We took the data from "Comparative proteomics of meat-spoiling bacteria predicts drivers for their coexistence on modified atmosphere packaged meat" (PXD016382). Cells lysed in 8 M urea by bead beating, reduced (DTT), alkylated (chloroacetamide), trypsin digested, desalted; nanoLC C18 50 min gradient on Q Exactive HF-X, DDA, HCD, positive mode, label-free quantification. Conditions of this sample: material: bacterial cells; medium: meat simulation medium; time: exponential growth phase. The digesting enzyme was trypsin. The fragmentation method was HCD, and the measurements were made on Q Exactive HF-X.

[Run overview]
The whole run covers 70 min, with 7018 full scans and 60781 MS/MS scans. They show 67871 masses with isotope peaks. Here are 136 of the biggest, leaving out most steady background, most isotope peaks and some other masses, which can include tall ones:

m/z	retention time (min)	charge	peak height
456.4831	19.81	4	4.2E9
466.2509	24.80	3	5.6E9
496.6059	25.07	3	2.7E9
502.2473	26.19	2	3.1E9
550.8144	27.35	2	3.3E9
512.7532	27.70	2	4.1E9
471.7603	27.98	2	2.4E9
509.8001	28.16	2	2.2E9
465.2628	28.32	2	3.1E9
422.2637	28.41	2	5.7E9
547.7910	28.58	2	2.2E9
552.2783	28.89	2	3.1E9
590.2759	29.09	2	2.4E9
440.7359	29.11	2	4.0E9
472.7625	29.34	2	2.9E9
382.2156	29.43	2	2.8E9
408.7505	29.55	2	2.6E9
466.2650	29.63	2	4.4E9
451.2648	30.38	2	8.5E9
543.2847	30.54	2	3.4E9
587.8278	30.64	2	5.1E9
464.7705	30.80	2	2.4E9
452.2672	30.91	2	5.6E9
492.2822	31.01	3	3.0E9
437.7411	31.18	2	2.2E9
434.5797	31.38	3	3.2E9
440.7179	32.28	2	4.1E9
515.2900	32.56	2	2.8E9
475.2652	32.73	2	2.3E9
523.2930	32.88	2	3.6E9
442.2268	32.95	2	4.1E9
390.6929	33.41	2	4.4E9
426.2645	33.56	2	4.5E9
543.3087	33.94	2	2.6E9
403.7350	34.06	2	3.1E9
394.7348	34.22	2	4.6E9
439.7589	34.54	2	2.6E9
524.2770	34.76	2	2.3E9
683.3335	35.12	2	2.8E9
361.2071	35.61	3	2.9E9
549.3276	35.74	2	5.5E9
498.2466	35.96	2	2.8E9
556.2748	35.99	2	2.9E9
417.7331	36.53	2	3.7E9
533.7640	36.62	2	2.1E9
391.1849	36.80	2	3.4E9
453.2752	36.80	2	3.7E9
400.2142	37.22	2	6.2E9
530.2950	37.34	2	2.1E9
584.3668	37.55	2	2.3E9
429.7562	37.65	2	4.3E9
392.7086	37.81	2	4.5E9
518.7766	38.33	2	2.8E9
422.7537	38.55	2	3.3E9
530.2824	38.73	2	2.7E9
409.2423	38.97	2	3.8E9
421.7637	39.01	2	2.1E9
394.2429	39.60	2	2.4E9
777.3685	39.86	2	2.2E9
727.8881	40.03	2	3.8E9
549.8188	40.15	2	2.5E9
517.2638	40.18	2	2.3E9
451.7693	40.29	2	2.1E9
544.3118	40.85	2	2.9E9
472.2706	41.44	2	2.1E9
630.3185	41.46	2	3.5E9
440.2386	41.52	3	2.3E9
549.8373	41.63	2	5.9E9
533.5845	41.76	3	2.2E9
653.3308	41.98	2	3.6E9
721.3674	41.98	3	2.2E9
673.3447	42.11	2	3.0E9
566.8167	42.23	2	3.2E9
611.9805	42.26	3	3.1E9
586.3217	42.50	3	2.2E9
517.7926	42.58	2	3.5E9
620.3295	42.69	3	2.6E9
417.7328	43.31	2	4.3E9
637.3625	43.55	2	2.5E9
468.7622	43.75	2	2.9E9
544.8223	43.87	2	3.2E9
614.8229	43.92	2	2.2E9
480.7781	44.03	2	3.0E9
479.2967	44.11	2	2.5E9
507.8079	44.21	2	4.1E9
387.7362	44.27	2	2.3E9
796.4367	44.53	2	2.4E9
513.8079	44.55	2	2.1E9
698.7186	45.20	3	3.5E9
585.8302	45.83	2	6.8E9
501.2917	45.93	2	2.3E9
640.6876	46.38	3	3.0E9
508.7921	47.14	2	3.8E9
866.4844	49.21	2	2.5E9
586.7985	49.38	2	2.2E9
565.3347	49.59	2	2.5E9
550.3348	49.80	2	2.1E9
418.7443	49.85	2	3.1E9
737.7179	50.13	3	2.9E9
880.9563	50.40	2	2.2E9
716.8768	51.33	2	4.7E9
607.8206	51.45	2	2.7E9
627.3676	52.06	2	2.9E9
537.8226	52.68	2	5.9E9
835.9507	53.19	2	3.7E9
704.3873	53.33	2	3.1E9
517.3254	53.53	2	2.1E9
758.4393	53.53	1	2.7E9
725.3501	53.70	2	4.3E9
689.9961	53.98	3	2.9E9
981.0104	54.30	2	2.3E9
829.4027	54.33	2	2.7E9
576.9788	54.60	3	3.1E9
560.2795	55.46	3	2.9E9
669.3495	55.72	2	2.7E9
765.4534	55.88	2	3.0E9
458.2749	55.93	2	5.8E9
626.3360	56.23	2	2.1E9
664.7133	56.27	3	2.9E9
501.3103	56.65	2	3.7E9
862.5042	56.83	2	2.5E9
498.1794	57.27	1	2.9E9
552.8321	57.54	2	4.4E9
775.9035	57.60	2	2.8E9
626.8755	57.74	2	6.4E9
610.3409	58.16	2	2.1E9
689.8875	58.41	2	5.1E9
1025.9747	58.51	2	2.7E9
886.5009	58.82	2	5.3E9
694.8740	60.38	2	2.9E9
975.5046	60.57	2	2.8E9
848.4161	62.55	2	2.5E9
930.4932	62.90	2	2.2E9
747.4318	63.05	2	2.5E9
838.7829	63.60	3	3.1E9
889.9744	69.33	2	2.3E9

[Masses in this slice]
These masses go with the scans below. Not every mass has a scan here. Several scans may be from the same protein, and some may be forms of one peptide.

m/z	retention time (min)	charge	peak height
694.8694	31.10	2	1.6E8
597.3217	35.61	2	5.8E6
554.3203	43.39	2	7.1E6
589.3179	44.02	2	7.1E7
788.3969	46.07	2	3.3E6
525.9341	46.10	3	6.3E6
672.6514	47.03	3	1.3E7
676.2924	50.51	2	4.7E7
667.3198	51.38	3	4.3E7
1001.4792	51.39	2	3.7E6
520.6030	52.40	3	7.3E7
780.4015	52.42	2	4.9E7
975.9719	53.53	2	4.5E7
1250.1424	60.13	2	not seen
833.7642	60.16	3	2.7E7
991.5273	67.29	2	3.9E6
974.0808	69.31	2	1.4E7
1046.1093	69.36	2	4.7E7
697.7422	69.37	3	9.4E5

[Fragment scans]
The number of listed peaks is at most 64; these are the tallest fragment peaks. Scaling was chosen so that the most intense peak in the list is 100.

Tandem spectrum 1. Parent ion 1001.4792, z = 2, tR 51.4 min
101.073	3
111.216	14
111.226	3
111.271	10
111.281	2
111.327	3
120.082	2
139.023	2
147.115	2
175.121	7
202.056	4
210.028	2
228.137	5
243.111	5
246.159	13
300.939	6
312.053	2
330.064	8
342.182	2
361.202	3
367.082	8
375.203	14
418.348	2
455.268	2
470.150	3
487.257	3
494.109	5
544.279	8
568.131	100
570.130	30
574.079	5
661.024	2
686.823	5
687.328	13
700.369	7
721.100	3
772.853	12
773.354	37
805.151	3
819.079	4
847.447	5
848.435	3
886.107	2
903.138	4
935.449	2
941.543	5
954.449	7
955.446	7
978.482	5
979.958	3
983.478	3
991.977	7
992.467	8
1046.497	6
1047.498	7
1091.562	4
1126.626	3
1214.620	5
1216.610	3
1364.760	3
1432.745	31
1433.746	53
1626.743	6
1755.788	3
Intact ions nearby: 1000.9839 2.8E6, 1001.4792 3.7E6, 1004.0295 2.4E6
Peak labels: 175.121: y1+ +R | 246.159: y2+ +A | 375.203: y3+ +E | 954.449: y8+ | 686.823: y11++ +RFD | 772.853: y13++ +GD | 228.137: b2+ +VQ | 1046.497: b9+ | 1755.788: y15-NH3+ | 101.073: Imm-Q | 120.082: Imm-F | 687.328: y11++ isotope | 773.354: y13++ isotope | 955.446: y8+ isotope | 1047.498: b9+ isotope
Candidate sequences:
1) VQIDGDRFDFVMSDEAR selected as M+2 (0.90)
Source protein: Deoxynucleoside kinase (KII88_08805, A0AB35G183)

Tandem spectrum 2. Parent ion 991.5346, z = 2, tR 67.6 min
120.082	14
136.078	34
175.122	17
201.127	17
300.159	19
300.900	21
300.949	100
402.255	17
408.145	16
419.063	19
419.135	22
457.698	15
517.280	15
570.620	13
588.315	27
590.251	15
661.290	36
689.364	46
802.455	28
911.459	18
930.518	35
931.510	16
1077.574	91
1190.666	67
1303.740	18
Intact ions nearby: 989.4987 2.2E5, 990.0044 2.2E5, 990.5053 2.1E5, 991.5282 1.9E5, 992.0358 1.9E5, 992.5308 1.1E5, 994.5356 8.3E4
Peak labels: 175.122: y1+ +R | 402.255: y3+ +LN | 517.280: y4+ +D | 588.315: y5+ +A | 689.364: y6+ +T | 802.455: y7+ +L | 930.518: y8+ +Q | 1077.574: y9+ +F | 1190.666: y10+ +L | 1303.740: y11+ +L | 201.127: b2+ +SI | 590.251: b5-H2O+ | 661.290: b6-H2O+ | 300.159: internal-DAL | 408.145: internal-YED | 120.082: Imm-F | 136.078: Imm-Y
Candidate sequences:
1) SIYEDALLFQLTADLNR (0.90)
Source protein: Deoxynucleoside kinase (KII88_08805, A0AB35G183)

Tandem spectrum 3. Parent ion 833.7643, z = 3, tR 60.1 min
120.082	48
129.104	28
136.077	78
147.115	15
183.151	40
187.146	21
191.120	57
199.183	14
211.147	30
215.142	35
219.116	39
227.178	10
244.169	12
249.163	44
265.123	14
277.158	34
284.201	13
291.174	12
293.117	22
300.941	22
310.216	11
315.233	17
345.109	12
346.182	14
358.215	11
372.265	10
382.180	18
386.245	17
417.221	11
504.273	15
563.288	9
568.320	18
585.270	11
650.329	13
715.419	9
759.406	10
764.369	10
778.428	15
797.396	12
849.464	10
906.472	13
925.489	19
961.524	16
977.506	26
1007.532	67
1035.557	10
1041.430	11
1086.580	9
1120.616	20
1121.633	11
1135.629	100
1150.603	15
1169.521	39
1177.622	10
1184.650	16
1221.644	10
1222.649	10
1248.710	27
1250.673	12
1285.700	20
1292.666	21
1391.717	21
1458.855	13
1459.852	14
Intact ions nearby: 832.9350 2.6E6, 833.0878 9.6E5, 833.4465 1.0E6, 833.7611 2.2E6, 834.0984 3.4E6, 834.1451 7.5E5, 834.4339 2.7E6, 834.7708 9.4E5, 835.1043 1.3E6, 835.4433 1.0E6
Peak labels: 147.115: y1+ +K | 372.265: y3+ +PK | 925.489: y7+ | 1135.629: y9+ +PL | 568.320: y9++ | 1248.710: y10+ +L | 1458.855: y12+ +PI | 219.116: b2+ +AF | 382.180: b3+ +Y | 1041.430: b9+ | 129.104: y1-H2O+ | 191.120: a2+ | 345.109: internal-DDN | 358.215: internal-PLF | 650.329: internal-PLFYE | 764.369: internal-PLFYEN | 120.082: Imm-F | 136.077: Imm-Y | 1459.852: y12+ isotope
Candidate sequences:
1) AFYESVDDNPILPLFYENPKK (0.90)
Source protein: Deoxynucleoside kinase (KII88_08805, A0AB35G183)
Apparently also in the isolation window: YIVDSLAETLSMTPK (2+), giving 244.169: y2+ | 277.158: b2+ | 906.472: y8+ | 977.506: y9+ | 1177.622: y11+ | 1292.666: y12+

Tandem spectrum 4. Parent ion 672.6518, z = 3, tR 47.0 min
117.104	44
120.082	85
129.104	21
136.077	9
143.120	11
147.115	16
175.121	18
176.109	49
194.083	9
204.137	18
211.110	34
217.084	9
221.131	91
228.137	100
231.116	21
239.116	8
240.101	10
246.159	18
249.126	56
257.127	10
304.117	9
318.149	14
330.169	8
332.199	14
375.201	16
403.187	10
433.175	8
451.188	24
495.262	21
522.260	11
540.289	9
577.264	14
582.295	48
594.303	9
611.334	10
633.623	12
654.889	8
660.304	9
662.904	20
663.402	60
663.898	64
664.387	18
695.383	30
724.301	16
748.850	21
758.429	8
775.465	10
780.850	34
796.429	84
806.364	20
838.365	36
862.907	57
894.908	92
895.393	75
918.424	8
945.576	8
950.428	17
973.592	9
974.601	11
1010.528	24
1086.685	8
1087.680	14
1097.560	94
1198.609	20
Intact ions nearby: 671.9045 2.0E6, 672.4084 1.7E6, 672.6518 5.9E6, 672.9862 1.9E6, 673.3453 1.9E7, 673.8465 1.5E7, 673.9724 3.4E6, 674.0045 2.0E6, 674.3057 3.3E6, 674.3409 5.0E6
Peak labels: 175.121: y1+ +R | 246.159: y2+ +A | 375.201: y3+ +E | 577.264: y5+ +SD | 724.301: y6+ +M[Oxidation] | 780.850: y13++ | 838.365: y14++ +D | 894.908: y15++ +I | 228.137: b2+ +VQ | 660.304: y6-CH4SO+ | 403.187: y7-H2O++ | 748.850: y13-CH4SO++ | 806.364: y14-CH4SO++ | 862.907: y15-CH4SO++ | 950.428: y16-NH3++ | 211.110: b2-NH3+ | 495.262: b5-H2O+ | 120.082: Imm-F
Candidate sequences:
1) VQIDGDRFDFVM[Oxidation]SDEAR (0.99)
Source protein: Deoxynucleoside kinase (KII88_08805, A0AB35G183)
Apparently also in the isolation window: FTSDVTLSYQGK (2+), giving 147.115: y1+ | 204.137: y2+ | 249.126: b2+ | 332.199: y3+ | 451.188: b4+ | 582.295: y5+ | 695.383: y6+ | 796.429: y7+ | 1010.528: y9+ | 1097.560: y10+ | 1198.609: y11+

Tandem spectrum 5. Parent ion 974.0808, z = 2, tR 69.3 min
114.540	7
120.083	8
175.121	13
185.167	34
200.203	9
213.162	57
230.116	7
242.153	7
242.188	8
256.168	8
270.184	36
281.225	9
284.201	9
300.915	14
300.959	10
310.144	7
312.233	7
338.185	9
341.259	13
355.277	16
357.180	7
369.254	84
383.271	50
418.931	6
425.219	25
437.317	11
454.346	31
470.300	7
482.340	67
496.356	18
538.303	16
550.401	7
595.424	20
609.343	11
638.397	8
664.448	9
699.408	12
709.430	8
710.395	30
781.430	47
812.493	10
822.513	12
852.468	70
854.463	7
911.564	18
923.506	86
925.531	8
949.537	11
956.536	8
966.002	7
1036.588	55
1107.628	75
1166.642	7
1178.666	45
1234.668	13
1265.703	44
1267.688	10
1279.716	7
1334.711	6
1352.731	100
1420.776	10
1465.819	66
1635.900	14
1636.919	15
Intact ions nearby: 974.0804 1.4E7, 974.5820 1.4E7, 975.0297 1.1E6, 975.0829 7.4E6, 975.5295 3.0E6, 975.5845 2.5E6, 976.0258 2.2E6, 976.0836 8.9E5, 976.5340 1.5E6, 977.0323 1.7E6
Peak labels: 175.121: y1+ +R | 338.185: y2+ +Y | 425.219: y3+ +S | 538.303: y4+ +L | 609.343: y5+ +A | 710.395: y6+ +T | 781.430: y7+ +A | 852.468: y8+ +A | 923.506: y9+ +A | 1036.588: y10+ +L | 1107.628: y11+ +A | 1178.666: y12+ +A | 1265.703: y13+ +S | 1352.731: y14+ +S | 1465.819: y15+ +L | 213.162: b2+ +VI | 312.233: b3+ +V | 369.254: b4+ +G | 482.340: b5+ +I | 595.424: b6+ +L | 911.564: b10+ | 1334.711: y14-H2O+ | 664.448: b7-H2O+ | 822.513: b9-H2O+ | 185.167: a2+ | 341.259: a4+ | 454.346: a5+ | 230.116: internal-SAA | 256.168: internal-AAL | 270.184: internal-IVG | 284.201: internal-GIL | 383.271: internal-IVGI
Candidate sequences:
1) VIVGILSSAALAAATALSYR (0.99)
Source protein: DUF3042 family protein (KII88_07185, A0AB35G150)

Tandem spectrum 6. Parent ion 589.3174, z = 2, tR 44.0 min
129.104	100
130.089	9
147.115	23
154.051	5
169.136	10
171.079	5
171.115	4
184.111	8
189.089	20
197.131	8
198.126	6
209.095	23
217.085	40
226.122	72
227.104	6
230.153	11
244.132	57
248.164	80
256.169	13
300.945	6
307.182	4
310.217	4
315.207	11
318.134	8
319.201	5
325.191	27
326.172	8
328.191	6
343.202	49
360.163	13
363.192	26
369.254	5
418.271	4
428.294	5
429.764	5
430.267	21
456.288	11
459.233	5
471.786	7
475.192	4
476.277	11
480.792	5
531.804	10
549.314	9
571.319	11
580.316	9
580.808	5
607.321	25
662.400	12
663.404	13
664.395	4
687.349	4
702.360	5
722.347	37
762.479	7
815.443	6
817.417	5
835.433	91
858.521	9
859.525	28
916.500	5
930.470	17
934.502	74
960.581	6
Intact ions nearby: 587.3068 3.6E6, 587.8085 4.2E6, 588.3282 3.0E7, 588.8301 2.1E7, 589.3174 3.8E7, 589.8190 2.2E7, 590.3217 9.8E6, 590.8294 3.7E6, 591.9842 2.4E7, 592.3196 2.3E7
Peak labels: 147.115: y1+ +K | 248.164: y2+ +T | 363.192: y3+ +D | 476.277: y4+ +I | 607.321: y5+ +M | 722.347: y6+ +D | 835.433: y7+ +L | 934.502: y8+ +V | 531.804: y9++ +K | 244.132: b2+ +DK | 343.202: b3+ +V | 456.288: b4+ +L | 571.319: b5+ +D | 702.360: b6+ +M | 815.443: b7+ +I | 930.470: b8+ +D | 129.104: y1-H2O+ | 130.089: y1-NH3+ | 230.153: y2-H2O+ | 817.417: y7-H2O+ | 916.500: y8-H2O+ | 226.122: b2-H2O+ | 227.104: b2-NH3+ | 325.191: b3-H2O+ | 326.172: b3-NH3+ | 315.207: a3+ | 428.294: a4+ | 580.316: precursor-H2O++ | 580.808: precursor-NH3++ | 328.191: internal-VLD | 360.163: internal-LDM | 459.233: internal-VLDM | 475.192: internal-DMID
Candidate sequences:
1) DKVLDMIDTK (0.99)
Source protein: Deoxynucleoside kinase (KII88_08805, A0AB35G183)
Apparently also in the isolation window: SETPVIMVTAK (2+), giving 217.085: b2+ | 318.134: b3+ | 319.201: y3+ | 418.271: y4+ | 549.314: y5+ | 662.400: y6+ | 858.521: y8+

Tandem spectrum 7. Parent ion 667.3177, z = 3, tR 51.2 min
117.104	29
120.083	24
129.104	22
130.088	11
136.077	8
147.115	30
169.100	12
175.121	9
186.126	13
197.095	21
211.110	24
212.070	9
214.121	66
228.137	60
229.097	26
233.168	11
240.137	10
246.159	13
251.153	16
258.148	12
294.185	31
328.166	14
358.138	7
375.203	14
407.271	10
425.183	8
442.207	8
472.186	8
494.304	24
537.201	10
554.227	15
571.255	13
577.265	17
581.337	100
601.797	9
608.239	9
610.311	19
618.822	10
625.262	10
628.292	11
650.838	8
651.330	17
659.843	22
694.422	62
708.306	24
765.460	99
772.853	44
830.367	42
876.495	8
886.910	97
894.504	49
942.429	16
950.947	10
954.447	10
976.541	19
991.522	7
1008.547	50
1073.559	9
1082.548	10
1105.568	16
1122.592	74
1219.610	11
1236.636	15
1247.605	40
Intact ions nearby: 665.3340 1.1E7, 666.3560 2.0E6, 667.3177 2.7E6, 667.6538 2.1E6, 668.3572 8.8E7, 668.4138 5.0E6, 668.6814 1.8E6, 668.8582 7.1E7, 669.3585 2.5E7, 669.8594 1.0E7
Against scan 4, this peptide measures about 16.00 Da lighter. The peaks in common include scan 4's b2+, y1+, y2+, y3+ and y5+. Moved by the same mass, divided by the ion's charge: that scan's y6+ to 708.306, y13++ to 772.853, y14++ to 830.367, y15++ to 886.910.
Peak labels: 175.121: y1+ +R | 246.159: y2+ +A | 375.203: y3+ +E | 577.265: y5+ +SD | 708.306: y6+ +M | 954.447: y8+ +FV | 772.853: y13++ | 830.367: y14++ +D | 886.910: y15++ +I | 950.947: y16++ +Q | 228.137: b2+ +VQ | 942.429: y16-NH3++ | 211.110: b2-NH3+ | 120.083: Imm-F
Candidate sequences:
1) VQIDGDRFDFVMSDEAR (0.99)
Source protein: Deoxynucleoside kinase (KII88_08805, A0AB35G183)

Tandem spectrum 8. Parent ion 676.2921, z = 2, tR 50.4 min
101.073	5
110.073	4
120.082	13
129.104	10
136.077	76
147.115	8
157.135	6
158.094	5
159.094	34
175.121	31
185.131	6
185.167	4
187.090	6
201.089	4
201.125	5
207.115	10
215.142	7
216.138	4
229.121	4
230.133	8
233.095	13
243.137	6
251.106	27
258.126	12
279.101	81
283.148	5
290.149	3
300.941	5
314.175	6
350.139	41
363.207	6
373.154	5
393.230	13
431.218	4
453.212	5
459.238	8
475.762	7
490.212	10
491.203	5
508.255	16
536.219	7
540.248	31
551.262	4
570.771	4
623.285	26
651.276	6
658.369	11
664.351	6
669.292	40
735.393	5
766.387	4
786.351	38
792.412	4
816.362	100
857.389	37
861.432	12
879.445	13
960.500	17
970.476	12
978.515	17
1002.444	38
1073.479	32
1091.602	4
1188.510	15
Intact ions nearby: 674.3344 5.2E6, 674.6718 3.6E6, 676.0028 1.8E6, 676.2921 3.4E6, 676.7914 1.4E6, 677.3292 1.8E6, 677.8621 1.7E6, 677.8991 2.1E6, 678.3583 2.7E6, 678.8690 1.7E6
Peak labels: 175.121: y1+ +R | 290.149: y2+ +D | 453.212: y3+ +Y | 540.248: y4+ +S | 669.292: y5+ +E | 816.362: y6+ +F | 1002.444: y7+ +W | 1073.479: y8+ +A | 1188.510: y9+ +D | 279.101: b2+ +YD | 350.139: b3+ +A | 536.219: b4+ +W | 158.094: y1-NH3+ | 651.276: y5-H2O+ | 251.106: a2+ | 230.133: internal-AW-CO | 258.126: internal-AW | 373.154: internal-DAW | 120.082: Imm-F | 136.077: Imm-Y | 159.094: Imm-W
Candidate sequences:
1) YDAWFESYDR (0.99)
Source protein: Deoxynucleoside kinase (KII88_08805, A0AB35G183)

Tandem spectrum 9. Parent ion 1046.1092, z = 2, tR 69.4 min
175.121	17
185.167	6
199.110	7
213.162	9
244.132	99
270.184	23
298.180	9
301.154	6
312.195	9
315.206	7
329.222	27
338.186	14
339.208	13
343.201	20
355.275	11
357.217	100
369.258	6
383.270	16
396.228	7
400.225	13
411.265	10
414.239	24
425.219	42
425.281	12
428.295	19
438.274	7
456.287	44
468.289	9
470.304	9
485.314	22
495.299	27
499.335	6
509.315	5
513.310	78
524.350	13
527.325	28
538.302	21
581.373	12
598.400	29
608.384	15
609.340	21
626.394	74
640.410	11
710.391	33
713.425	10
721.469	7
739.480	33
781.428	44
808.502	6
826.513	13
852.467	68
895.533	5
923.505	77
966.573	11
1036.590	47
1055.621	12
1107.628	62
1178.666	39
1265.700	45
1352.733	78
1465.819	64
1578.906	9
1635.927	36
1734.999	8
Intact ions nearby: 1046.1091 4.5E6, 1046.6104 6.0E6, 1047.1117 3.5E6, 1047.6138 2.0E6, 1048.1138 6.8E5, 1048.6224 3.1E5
Compared with scan 5, the neutral mass is about 144.06 Da heavier. Recurring here: that scan's y8+, y9+, y10+, y11+, y12+, y13+, y14+ and y15+. Moved by the same mass: scan 5's b2+ to 357.217 (b4+ here), b3+ to 456.287 (b5+ here), b4+ to 513.310 (b6+ here), b5+ to 626.394 (b7+ here), b6+ to 739.480 (b8+ here).
Peak labels: 175.121: y1+ +R | 338.186: y2+ +Y | 425.219: y3+ +S | 538.302: y4+ +L | 609.340: y5+ +A | 710.391: y6+ +T | 781.428: y7+ +A | 852.467: y8+ +A | 923.505: y9+ +A | 1036.590: y10+ +L | 1107.628: y11+ +A | 1178.666: y12+ +A | 1265.700: y13+ +S | 1352.733: y14+ +S | 1465.819: y15+ +L | 1578.906: y16+ +I | 1635.927: y17+ +G | 1734.999: y18+ +V | 244.132: b3+ +SGV | 357.217: b4+ +I | 456.287: b5+ +V | 513.310: b6+ +G | 626.394: b7+ +I | 739.480: b8+ +L | 826.513: b9+ +S | 1055.621: b12+ +SAA | 339.208: b4-H2O+ | 438.274: b5-H2O+ | 495.299: b6-H2O+ | 608.384: b7-H2O+ | 721.469: b8-H2O+ | 808.502: b9-H2O+ | 895.533: b10-H2O+ | 966.573: b11-H2O+ | 329.222: a4+ | 428.295: a5+ | 485.314: a6+ | 598.400: a7+ | 185.167: internal-VI-CO | 213.162: internal-VI | 270.184: internal-GVI | 343.201: internal-SAAL | 383.270: internal-IVGI
Candidate sequences:
1) SGVIVGILSSAALAAATALSYR (0.99)
Source protein: DUF3042 family protein (KII88_07185, A0AB35G150)

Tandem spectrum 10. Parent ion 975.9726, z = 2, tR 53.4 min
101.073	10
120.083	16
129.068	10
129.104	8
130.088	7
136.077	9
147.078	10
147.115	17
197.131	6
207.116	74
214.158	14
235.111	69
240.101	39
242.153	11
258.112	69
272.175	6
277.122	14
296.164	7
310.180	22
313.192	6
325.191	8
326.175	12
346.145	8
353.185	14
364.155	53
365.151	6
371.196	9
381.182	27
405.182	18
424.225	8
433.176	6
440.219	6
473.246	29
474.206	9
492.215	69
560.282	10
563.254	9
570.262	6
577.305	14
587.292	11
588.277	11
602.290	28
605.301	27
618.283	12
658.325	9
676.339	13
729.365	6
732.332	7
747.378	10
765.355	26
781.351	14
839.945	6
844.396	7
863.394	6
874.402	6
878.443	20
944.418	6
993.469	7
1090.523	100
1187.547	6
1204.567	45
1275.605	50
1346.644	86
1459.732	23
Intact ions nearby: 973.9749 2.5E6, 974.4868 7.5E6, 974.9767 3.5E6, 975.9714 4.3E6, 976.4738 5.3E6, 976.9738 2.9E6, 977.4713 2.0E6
Peak labels: 147.115: y1+ +K | 310.180: y2+ +Y | 473.246: y3+ +Y | 602.290: y4+ +E | 765.355: y5+ +Y | 878.443: y6+ +L | 993.469: y7+ +D | 1090.523: y8+ +P | 1204.567: y9+ +N | 1275.605: y10+ +A | 1346.644: y11+ +A | 1459.732: y12+ +I | 235.111: b2+ +SF | 364.155: b3+ +E | 492.215: b4+ +Q | 605.301: b5+ +I | 676.339: b6+ +A | 747.378: b7+ +A | 129.104: y1-H2O+ | 130.088: y1-NH3+ | 1187.547: y9-NH3+ | 346.145: b3-H2O+ | 474.206: b4-H2O+ | 587.292: b5-H2O+ | 588.277: b5-NH3+ | 658.325: b6-H2O+ | 729.365: b7-H2O+ | 844.396: b8-NH3+ | 207.116: a2+ | 577.305: a5+ | 214.158: internal-QI-CO | 240.101: internal-EQ-H2O | 242.153: internal-QI | 258.112: internal-EQ | 277.122: internal-FE | 313.192: internal-QIA | 326.175: internal-PDL | 353.185: internal-EQI-H2O | 371.196: internal-EQI | 405.182: internal-FEQ | 440.219: internal-NPDL | 618.283: internal-PDLYE | 781.351: internal-PDLYEY | 101.073: Imm-Q | 120.083: Imm-F | 136.077: Imm-Y
Candidate sequences:
1) SFEQIAANPDLYEYYK (0.99)
Source protein: Deoxynucleoside kinase (KII88_08805, A0AB35G183)

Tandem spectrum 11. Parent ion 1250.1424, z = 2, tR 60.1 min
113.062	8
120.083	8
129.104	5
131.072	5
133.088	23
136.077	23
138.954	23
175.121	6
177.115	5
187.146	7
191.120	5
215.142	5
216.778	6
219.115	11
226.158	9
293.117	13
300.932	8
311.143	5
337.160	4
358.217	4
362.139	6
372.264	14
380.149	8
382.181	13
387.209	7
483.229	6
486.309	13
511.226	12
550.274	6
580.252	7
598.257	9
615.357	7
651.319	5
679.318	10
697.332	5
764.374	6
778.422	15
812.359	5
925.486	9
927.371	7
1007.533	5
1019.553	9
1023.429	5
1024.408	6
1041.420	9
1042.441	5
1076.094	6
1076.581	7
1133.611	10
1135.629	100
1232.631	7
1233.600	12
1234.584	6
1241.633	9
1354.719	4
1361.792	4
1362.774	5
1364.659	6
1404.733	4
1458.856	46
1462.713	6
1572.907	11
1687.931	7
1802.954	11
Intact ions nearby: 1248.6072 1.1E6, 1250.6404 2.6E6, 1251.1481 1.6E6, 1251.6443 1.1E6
The same neutral mass as scan 3, in a different charge state and at about the same time. The peaks in common include scan 3's b2+, b3+, b9+, y3+, y7+, y9+ and y12+.
Peak labels: 372.264: y3+ +PKK | 486.309: y4+ +N | 615.357: y5+ +E | 778.422: y6+ +Y | 925.486: y7+ +F | 1135.629: y9+ +PL | 1361.792: y11+ +IL | 1458.856: y12+ +P | 1572.907: y13+ +N | 1687.931: y14+ +D | 1802.954: y15+ +D | 219.115: b2+ +AF | 382.181: b3+ +Y | 511.226: b4+ +E | 598.257: b5+ +S | 697.332: b6+ +V | 812.359: b7+ +D | 927.371: b8+ +D | 1041.420: b9+ +N | 1364.659: b12+ +PIL | 129.104: y1-H2O+ | 580.252: b5-H2O+ | 679.318: b6-H2O+ | 1023.429: b9-H2O+ | 1024.408: b9-NH3+ | 191.120: a2+ | 483.229: a4+ | 1241.633: precursor-NH3++ | 226.158: internal-PK | 293.117: internal-YE | 311.143: internal-FY | 358.217: internal-PLF | 362.139: internal-YES-H2O | 380.149: internal-YES | 764.374: internal-PLFYEN | 120.083: Imm-F | 136.077: Imm-Y
Candidate sequences:
1) AFYESVDDNPILPLFYENPKK (0.99)
Source protein: Deoxynucleoside kinase (KII88_08805, A0AB35G183)

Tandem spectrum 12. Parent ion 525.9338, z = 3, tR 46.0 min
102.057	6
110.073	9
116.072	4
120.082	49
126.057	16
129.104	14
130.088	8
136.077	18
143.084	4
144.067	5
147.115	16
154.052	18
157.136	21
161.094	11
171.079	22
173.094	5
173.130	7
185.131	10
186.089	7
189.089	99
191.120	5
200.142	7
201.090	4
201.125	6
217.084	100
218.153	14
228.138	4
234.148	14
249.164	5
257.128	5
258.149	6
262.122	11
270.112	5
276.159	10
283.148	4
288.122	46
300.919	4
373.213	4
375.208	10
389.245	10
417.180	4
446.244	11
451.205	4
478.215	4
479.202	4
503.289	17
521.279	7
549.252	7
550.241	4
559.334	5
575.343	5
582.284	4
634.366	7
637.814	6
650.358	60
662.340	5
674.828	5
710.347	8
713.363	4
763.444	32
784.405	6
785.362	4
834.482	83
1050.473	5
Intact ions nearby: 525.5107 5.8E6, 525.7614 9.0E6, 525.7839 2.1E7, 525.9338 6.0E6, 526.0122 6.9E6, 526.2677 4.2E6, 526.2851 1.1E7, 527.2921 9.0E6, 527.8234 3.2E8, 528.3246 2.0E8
Peak labels: 147.115: y1+ +K | 234.148: y2+ +S | 713.363: y6+ | 784.405: y7+ +A | 637.814: y11++ | 189.089: b2+ +TS | 129.104: y1-H2O+ | 130.088: y1-NH3+ | 171.079: b2-H2O+ | 549.252: b10-NH3++ | 161.094: a2+ | 102.057: Imm-E | 110.073: Imm-H
Candidate sequences:
1) TSLTEM[Oxidation]LANHLDSK (0.90)
Source protein: Deoxynucleoside kinase (KII88_08805, A0AB35G183)
Apparently also in the isolation window: SEAIFNIEK (2+), giving 217.084: b2+ | 276.159: y2+ | 288.122: b3+ | 389.245: y3+ | 503.289: y4+ | 650.358: y5+ | 763.444: y6+ | 834.482: y7+

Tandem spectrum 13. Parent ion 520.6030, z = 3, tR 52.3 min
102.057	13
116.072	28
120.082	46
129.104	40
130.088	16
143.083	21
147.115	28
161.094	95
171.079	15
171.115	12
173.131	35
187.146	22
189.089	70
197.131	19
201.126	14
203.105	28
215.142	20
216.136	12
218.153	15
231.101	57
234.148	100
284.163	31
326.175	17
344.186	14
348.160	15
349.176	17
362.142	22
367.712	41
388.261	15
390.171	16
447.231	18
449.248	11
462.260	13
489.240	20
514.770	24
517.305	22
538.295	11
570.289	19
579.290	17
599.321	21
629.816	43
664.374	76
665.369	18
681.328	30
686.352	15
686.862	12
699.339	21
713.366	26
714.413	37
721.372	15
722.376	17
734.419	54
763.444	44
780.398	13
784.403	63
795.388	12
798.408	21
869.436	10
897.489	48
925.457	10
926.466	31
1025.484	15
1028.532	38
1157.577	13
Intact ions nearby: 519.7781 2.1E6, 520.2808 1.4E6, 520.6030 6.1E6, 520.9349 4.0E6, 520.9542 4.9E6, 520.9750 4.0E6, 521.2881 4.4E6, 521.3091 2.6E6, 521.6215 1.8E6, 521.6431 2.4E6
Relative to scan 12, the neutral mass is about 15.99 Da lighter. Shared peaks include that scan's b2+, y1+, y2+, y6+ and y7+. Shifted by that mass, divided by the ion's charge: that scan's y11++ to 629.816.
Peak labels: 147.115: y1+ +K | 234.148: y2+ +S | 349.176: y3+ +D | 462.260: y4+ +L | 599.321: y5+ +H | 713.366: y6+ +N | 784.403: y7+ +A | 897.489: y8+ +L | 449.248: y8++ | 1028.532: y9+ +M | 514.770: y9++ | 1157.577: y10+ +E | 579.290: y10++ | 629.816: y11++ +T | 686.352: y12++ +L | 189.089: b2+ +TS | 129.104: y1-H2O+ | 130.088: y1-NH3+ | 216.136: y2-H2O+ | 570.289: y10-H2O++ | 171.079: b2-H2O+ | 284.163: b3-H2O+ | 161.094: a2+ | 780.398: precursor++ | 173.131: internal-SL-CO | 187.146: internal-LT-CO | 197.131: internal-LT-H2O | 201.126: internal-SL | 203.105: internal-TE-CO | 215.142: internal-LT | 231.101: internal-TE | 326.175: internal-LTE-H2O | 344.186: internal-LTE | 362.142: internal-TEM | 102.057: Imm-E
Candidate sequences:
1) TSLTEMLANHLDSK (0.99)
Source protein: Deoxynucleoside kinase (KII88_08805, A0AB35G183)

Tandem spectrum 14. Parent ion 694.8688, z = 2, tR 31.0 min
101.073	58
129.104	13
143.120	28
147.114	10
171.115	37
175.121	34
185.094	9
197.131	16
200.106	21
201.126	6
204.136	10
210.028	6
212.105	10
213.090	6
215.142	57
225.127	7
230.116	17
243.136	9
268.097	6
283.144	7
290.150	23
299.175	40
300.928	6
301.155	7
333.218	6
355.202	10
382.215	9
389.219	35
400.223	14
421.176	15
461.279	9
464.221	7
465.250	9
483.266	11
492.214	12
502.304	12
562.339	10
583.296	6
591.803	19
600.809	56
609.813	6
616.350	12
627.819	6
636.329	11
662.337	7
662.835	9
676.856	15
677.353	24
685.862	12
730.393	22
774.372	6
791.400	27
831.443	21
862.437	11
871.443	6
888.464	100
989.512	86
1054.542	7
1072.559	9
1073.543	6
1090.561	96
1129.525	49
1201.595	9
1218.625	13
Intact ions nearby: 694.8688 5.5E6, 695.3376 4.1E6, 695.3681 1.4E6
Peak labels: 175.121: y1+ +R | 290.150: y2+ +D | 389.219: y3+ +V | 502.304: y4+ +I | 616.350: y5+ +N | 730.393: y6+ +N | 831.443: y7+ +T | 888.464: y8+ +G | 989.512: y9+ +T | 1090.561: y10+ +T | 1218.625: y11+ +Q | 609.813: y11++ | 171.115: b2+ +VA | 299.175: b3+ +Q | 400.223: b4+ +T | 871.443: y8-NH3+ | 1072.559: y10-H2O+ | 1073.543: y10-NH3+ | 1201.595: y11-NH3+ | 600.809: y11-H2O++ | 636.329: y12-H2O++ | 382.215: b4-H2O+ | 483.266: b5-H2O+ | 143.120: a2+ | 685.862: precursor-H2O++ | 200.106: internal-AQ | 212.105: internal-QT-H2O | 230.116: internal-QT | 283.144: internal-AQT-H2O | 301.155: internal-AQT | 101.073: Imm-Q
Candidate sequences:
1) VAQTTGTNNIVDR (0.99)
Source protein: Deoxynucleoside kinase (KII88_08805, A0AB35G183)

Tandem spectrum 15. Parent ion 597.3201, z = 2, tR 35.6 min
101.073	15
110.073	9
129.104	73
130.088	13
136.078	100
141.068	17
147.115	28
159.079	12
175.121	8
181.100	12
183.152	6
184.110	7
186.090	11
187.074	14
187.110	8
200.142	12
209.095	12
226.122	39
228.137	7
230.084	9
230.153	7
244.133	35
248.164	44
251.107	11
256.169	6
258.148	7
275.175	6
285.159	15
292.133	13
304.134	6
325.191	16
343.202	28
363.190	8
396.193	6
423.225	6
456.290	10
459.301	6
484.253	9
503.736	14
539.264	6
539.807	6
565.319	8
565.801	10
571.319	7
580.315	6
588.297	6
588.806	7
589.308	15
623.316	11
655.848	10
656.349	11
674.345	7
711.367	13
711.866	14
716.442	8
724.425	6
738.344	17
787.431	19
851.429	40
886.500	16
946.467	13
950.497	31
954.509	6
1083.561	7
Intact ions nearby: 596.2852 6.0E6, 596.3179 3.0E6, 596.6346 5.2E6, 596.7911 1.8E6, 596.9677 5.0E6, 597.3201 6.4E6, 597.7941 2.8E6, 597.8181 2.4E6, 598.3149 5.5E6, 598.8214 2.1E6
Compared with scan 6, this peptide measures about 16.01 Da heavier. Recurring here: scan 6's b2+, b3+, b4+, b5+, y1+, y2+ and y3+. Shifted by that mass: scan 6's b8+ to 946.467, y5+ to 623.316, y6+ to 738.344, y7+ to 851.429, y8+ to 950.497.
Peak labels: 147.115: y1+ +K | 248.164: y2+ +T | 363.190: y3+ +D | 623.316: y5+ +M[Oxidation]I | 738.344: y6+ +D | 851.429: y7+ +L | 950.497: y8+ +V | 539.807: y9++ +K | 244.133: b2+ +DK | 343.202: b3+ +V | 456.290: b4+ +L | 571.319: b5+ +D | 946.467: b8+ +M[Oxidation]ID | 129.104: y1-H2O+ | 130.088: y1-NH3+ | 230.153: y2-H2O+ | 674.345: y6-CH4SO+ | 787.431: y7-CH4SO+ | 886.500: y8-CH4SO+ | 226.122: b2-H2O+ | 325.191: b3-H2O+ | 565.319: precursor-CH4SO++ | 588.806: precursor-NH3++
Candidate sequences:
1) DKVLDM[Oxidation]IDTK (0.90)
Source protein: Deoxynucleoside kinase (KII88_08805, A0AB35G183)

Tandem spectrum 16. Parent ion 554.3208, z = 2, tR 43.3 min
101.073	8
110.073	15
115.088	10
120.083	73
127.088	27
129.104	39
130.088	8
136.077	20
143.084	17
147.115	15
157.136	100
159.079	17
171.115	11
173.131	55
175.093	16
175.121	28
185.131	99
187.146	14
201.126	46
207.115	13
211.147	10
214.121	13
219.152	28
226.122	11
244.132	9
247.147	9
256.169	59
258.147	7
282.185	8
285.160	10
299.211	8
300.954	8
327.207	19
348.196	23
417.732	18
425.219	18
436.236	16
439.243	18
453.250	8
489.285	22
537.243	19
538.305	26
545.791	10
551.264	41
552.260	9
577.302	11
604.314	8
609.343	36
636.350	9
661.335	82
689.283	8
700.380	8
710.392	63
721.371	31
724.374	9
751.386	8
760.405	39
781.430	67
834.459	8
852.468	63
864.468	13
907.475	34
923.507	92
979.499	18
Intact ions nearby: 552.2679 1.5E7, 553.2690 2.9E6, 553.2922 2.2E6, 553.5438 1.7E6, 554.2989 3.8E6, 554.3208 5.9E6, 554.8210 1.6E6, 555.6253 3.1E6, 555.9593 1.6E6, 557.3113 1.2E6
Compared with scan 5, the neutral mass is about 839.52 Da lighter. Recurring here: scan 5's y1+, y3+, y4+, y5+, y6+, y7+, y8+ and y9+.
Peak labels: 175.121: y1+ +R | 425.219: y3+ +SY | 538.305: y4+ +L | 609.343: y5+ +A | 710.392: y6+ +T | 781.430: y7+ +A | 852.468: y8+ +A | 923.507: y9+ +A | 185.131: b2+ +AL | 256.169: b3+ +A | 327.207: b4+ +A | 834.459: y8-H2O+ | 417.732: y8-H2O++ | 453.250: y9-H2O++ | 157.136: a2+ | 299.211: a4+ | 115.088: internal-AA-CO | 143.084: internal-AA | 173.131: internal-LS-CO | 201.126: internal-LS | 214.121: internal-AAA | 226.122: internal-AAT-H2O | 244.132: internal-AAT | 136.077: Imm-Y
Candidate sequences:
1) ALAAATALSYR (0.99)
Source protein: DUF3042 family protein (KII88_07185, A0AB35G150)

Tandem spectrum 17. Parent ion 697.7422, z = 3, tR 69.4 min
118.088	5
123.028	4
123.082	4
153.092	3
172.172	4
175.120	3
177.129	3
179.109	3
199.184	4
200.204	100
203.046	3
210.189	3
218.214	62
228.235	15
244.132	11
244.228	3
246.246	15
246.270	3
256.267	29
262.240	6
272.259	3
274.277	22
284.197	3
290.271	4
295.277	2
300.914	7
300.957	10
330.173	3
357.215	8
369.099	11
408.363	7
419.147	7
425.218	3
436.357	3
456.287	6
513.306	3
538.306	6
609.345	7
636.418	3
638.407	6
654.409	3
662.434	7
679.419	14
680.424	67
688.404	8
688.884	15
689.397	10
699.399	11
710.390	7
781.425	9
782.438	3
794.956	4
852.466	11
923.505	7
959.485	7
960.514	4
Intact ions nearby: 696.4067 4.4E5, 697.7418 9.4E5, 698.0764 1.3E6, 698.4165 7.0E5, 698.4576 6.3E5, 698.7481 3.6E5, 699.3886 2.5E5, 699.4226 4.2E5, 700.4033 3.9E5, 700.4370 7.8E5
The same neutral mass as scan 9, at another charge and at about the same time. Recurring here: that scan's y1+, y3+, y4+, y5+, y6+, y7+, y8+ and y9+.
Peak labels: 175.120: y1+ +R | 425.218: y3+ +SY | 538.306: y4+ +L | 609.345: y5+ +A | 710.390: y6+ +T | 781.425: y7+ +A | 852.466: y8+ +A | 923.505: y9+ +A | 244.132: b3+ +SGV | 357.215: b4+ +I | 456.287: b5+ +V | 513.306: b6+ +G
Candidate sequences:
1) SGVIVGILSSAALAAATALSYR (0.90)
Source protein: DUF3042 family protein (KII88_07185, A0AB35G150)

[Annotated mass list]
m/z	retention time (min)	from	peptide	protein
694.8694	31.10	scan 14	VAQTTGTNNIVDR	Deoxynucleoside kinase (A0AB35G183)
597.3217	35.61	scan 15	DKVLDM[Oxidation]IDTK	Deoxynucleoside kinase (A0AB35G183)
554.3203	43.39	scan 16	ALAAATALSYR	DUF3042 family protein (A0AB35G150)
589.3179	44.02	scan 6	DKVLDMIDTK	Deoxynucleoside kinase (A0AB35G183)
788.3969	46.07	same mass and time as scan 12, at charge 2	TSLTEM[Oxidation]LANHLDSK	Deoxynucleoside kinase (A0AB35G183)
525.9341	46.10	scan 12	TSLTEM[Oxidation]LANHLDSK	Deoxynucleoside kinase (A0AB35G183)
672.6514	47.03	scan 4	VQIDGDRFDFVM[Oxidation]SDEAR	Deoxynucleoside kinase (A0AB35G183)
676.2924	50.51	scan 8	YDAWFESYDR	Deoxynucleoside kinase (A0AB35G183)
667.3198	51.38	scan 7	VQIDGDRFDFVMSDEAR	Deoxynucleoside kinase (A0AB35G183)
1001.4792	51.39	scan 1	VQIDGDRFDFVMSDEAR selected as M+2	Deoxynucleoside kinase (A0AB35G183)
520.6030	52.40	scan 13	TSLTEMLANHLDSK	Deoxynucleoside kinase (A0AB35G183)
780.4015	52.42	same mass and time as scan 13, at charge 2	TSLTEMLANHLDSK	Deoxynucleoside kinase (A0AB35G183)
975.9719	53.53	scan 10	SFEQIAANPDLYEYYK	Deoxynucleoside kinase (A0AB35G183)
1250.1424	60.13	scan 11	AFYESVDDNPILPLFYENPKK	Deoxynucleoside kinase (A0AB35G183)
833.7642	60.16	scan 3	AFYESVDDNPILPLFYENPKK	Deoxynucleoside kinase (A0AB35G183)
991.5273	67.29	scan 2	SIYEDALLFQLTADLNR	Deoxynucleoside kinase (A0AB35G183)
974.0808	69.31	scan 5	VIVGILSSAALAAATALSYR	DUF3042 family protein (A0AB35G150)
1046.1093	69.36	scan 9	SGVIVGILSSAALAAATALSYR	DUF3042 family protein (A0AB35G150)
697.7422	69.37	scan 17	SGVIVGILSSAALAAATALSYR	DUF3042 family protein (A0AB35G150)

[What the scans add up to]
- Scans 1, 2, 3, 4, 6, 7, 8, 10, 11, 12, 13, 14 and 15: 8 peptides of Deoxynucleoside kinase (KII88_08805, A0AB35G183). These scans cover residues 13-47, 66-95, 147-162, 168-177 and 181-207 of its 214 residues.
- Scans 5, 9, 16 and 17: 3 peptides of DUF3042 family protein (KII88_07185, A0AB35G150). These scans cover residues 6-27 of its 60 residues.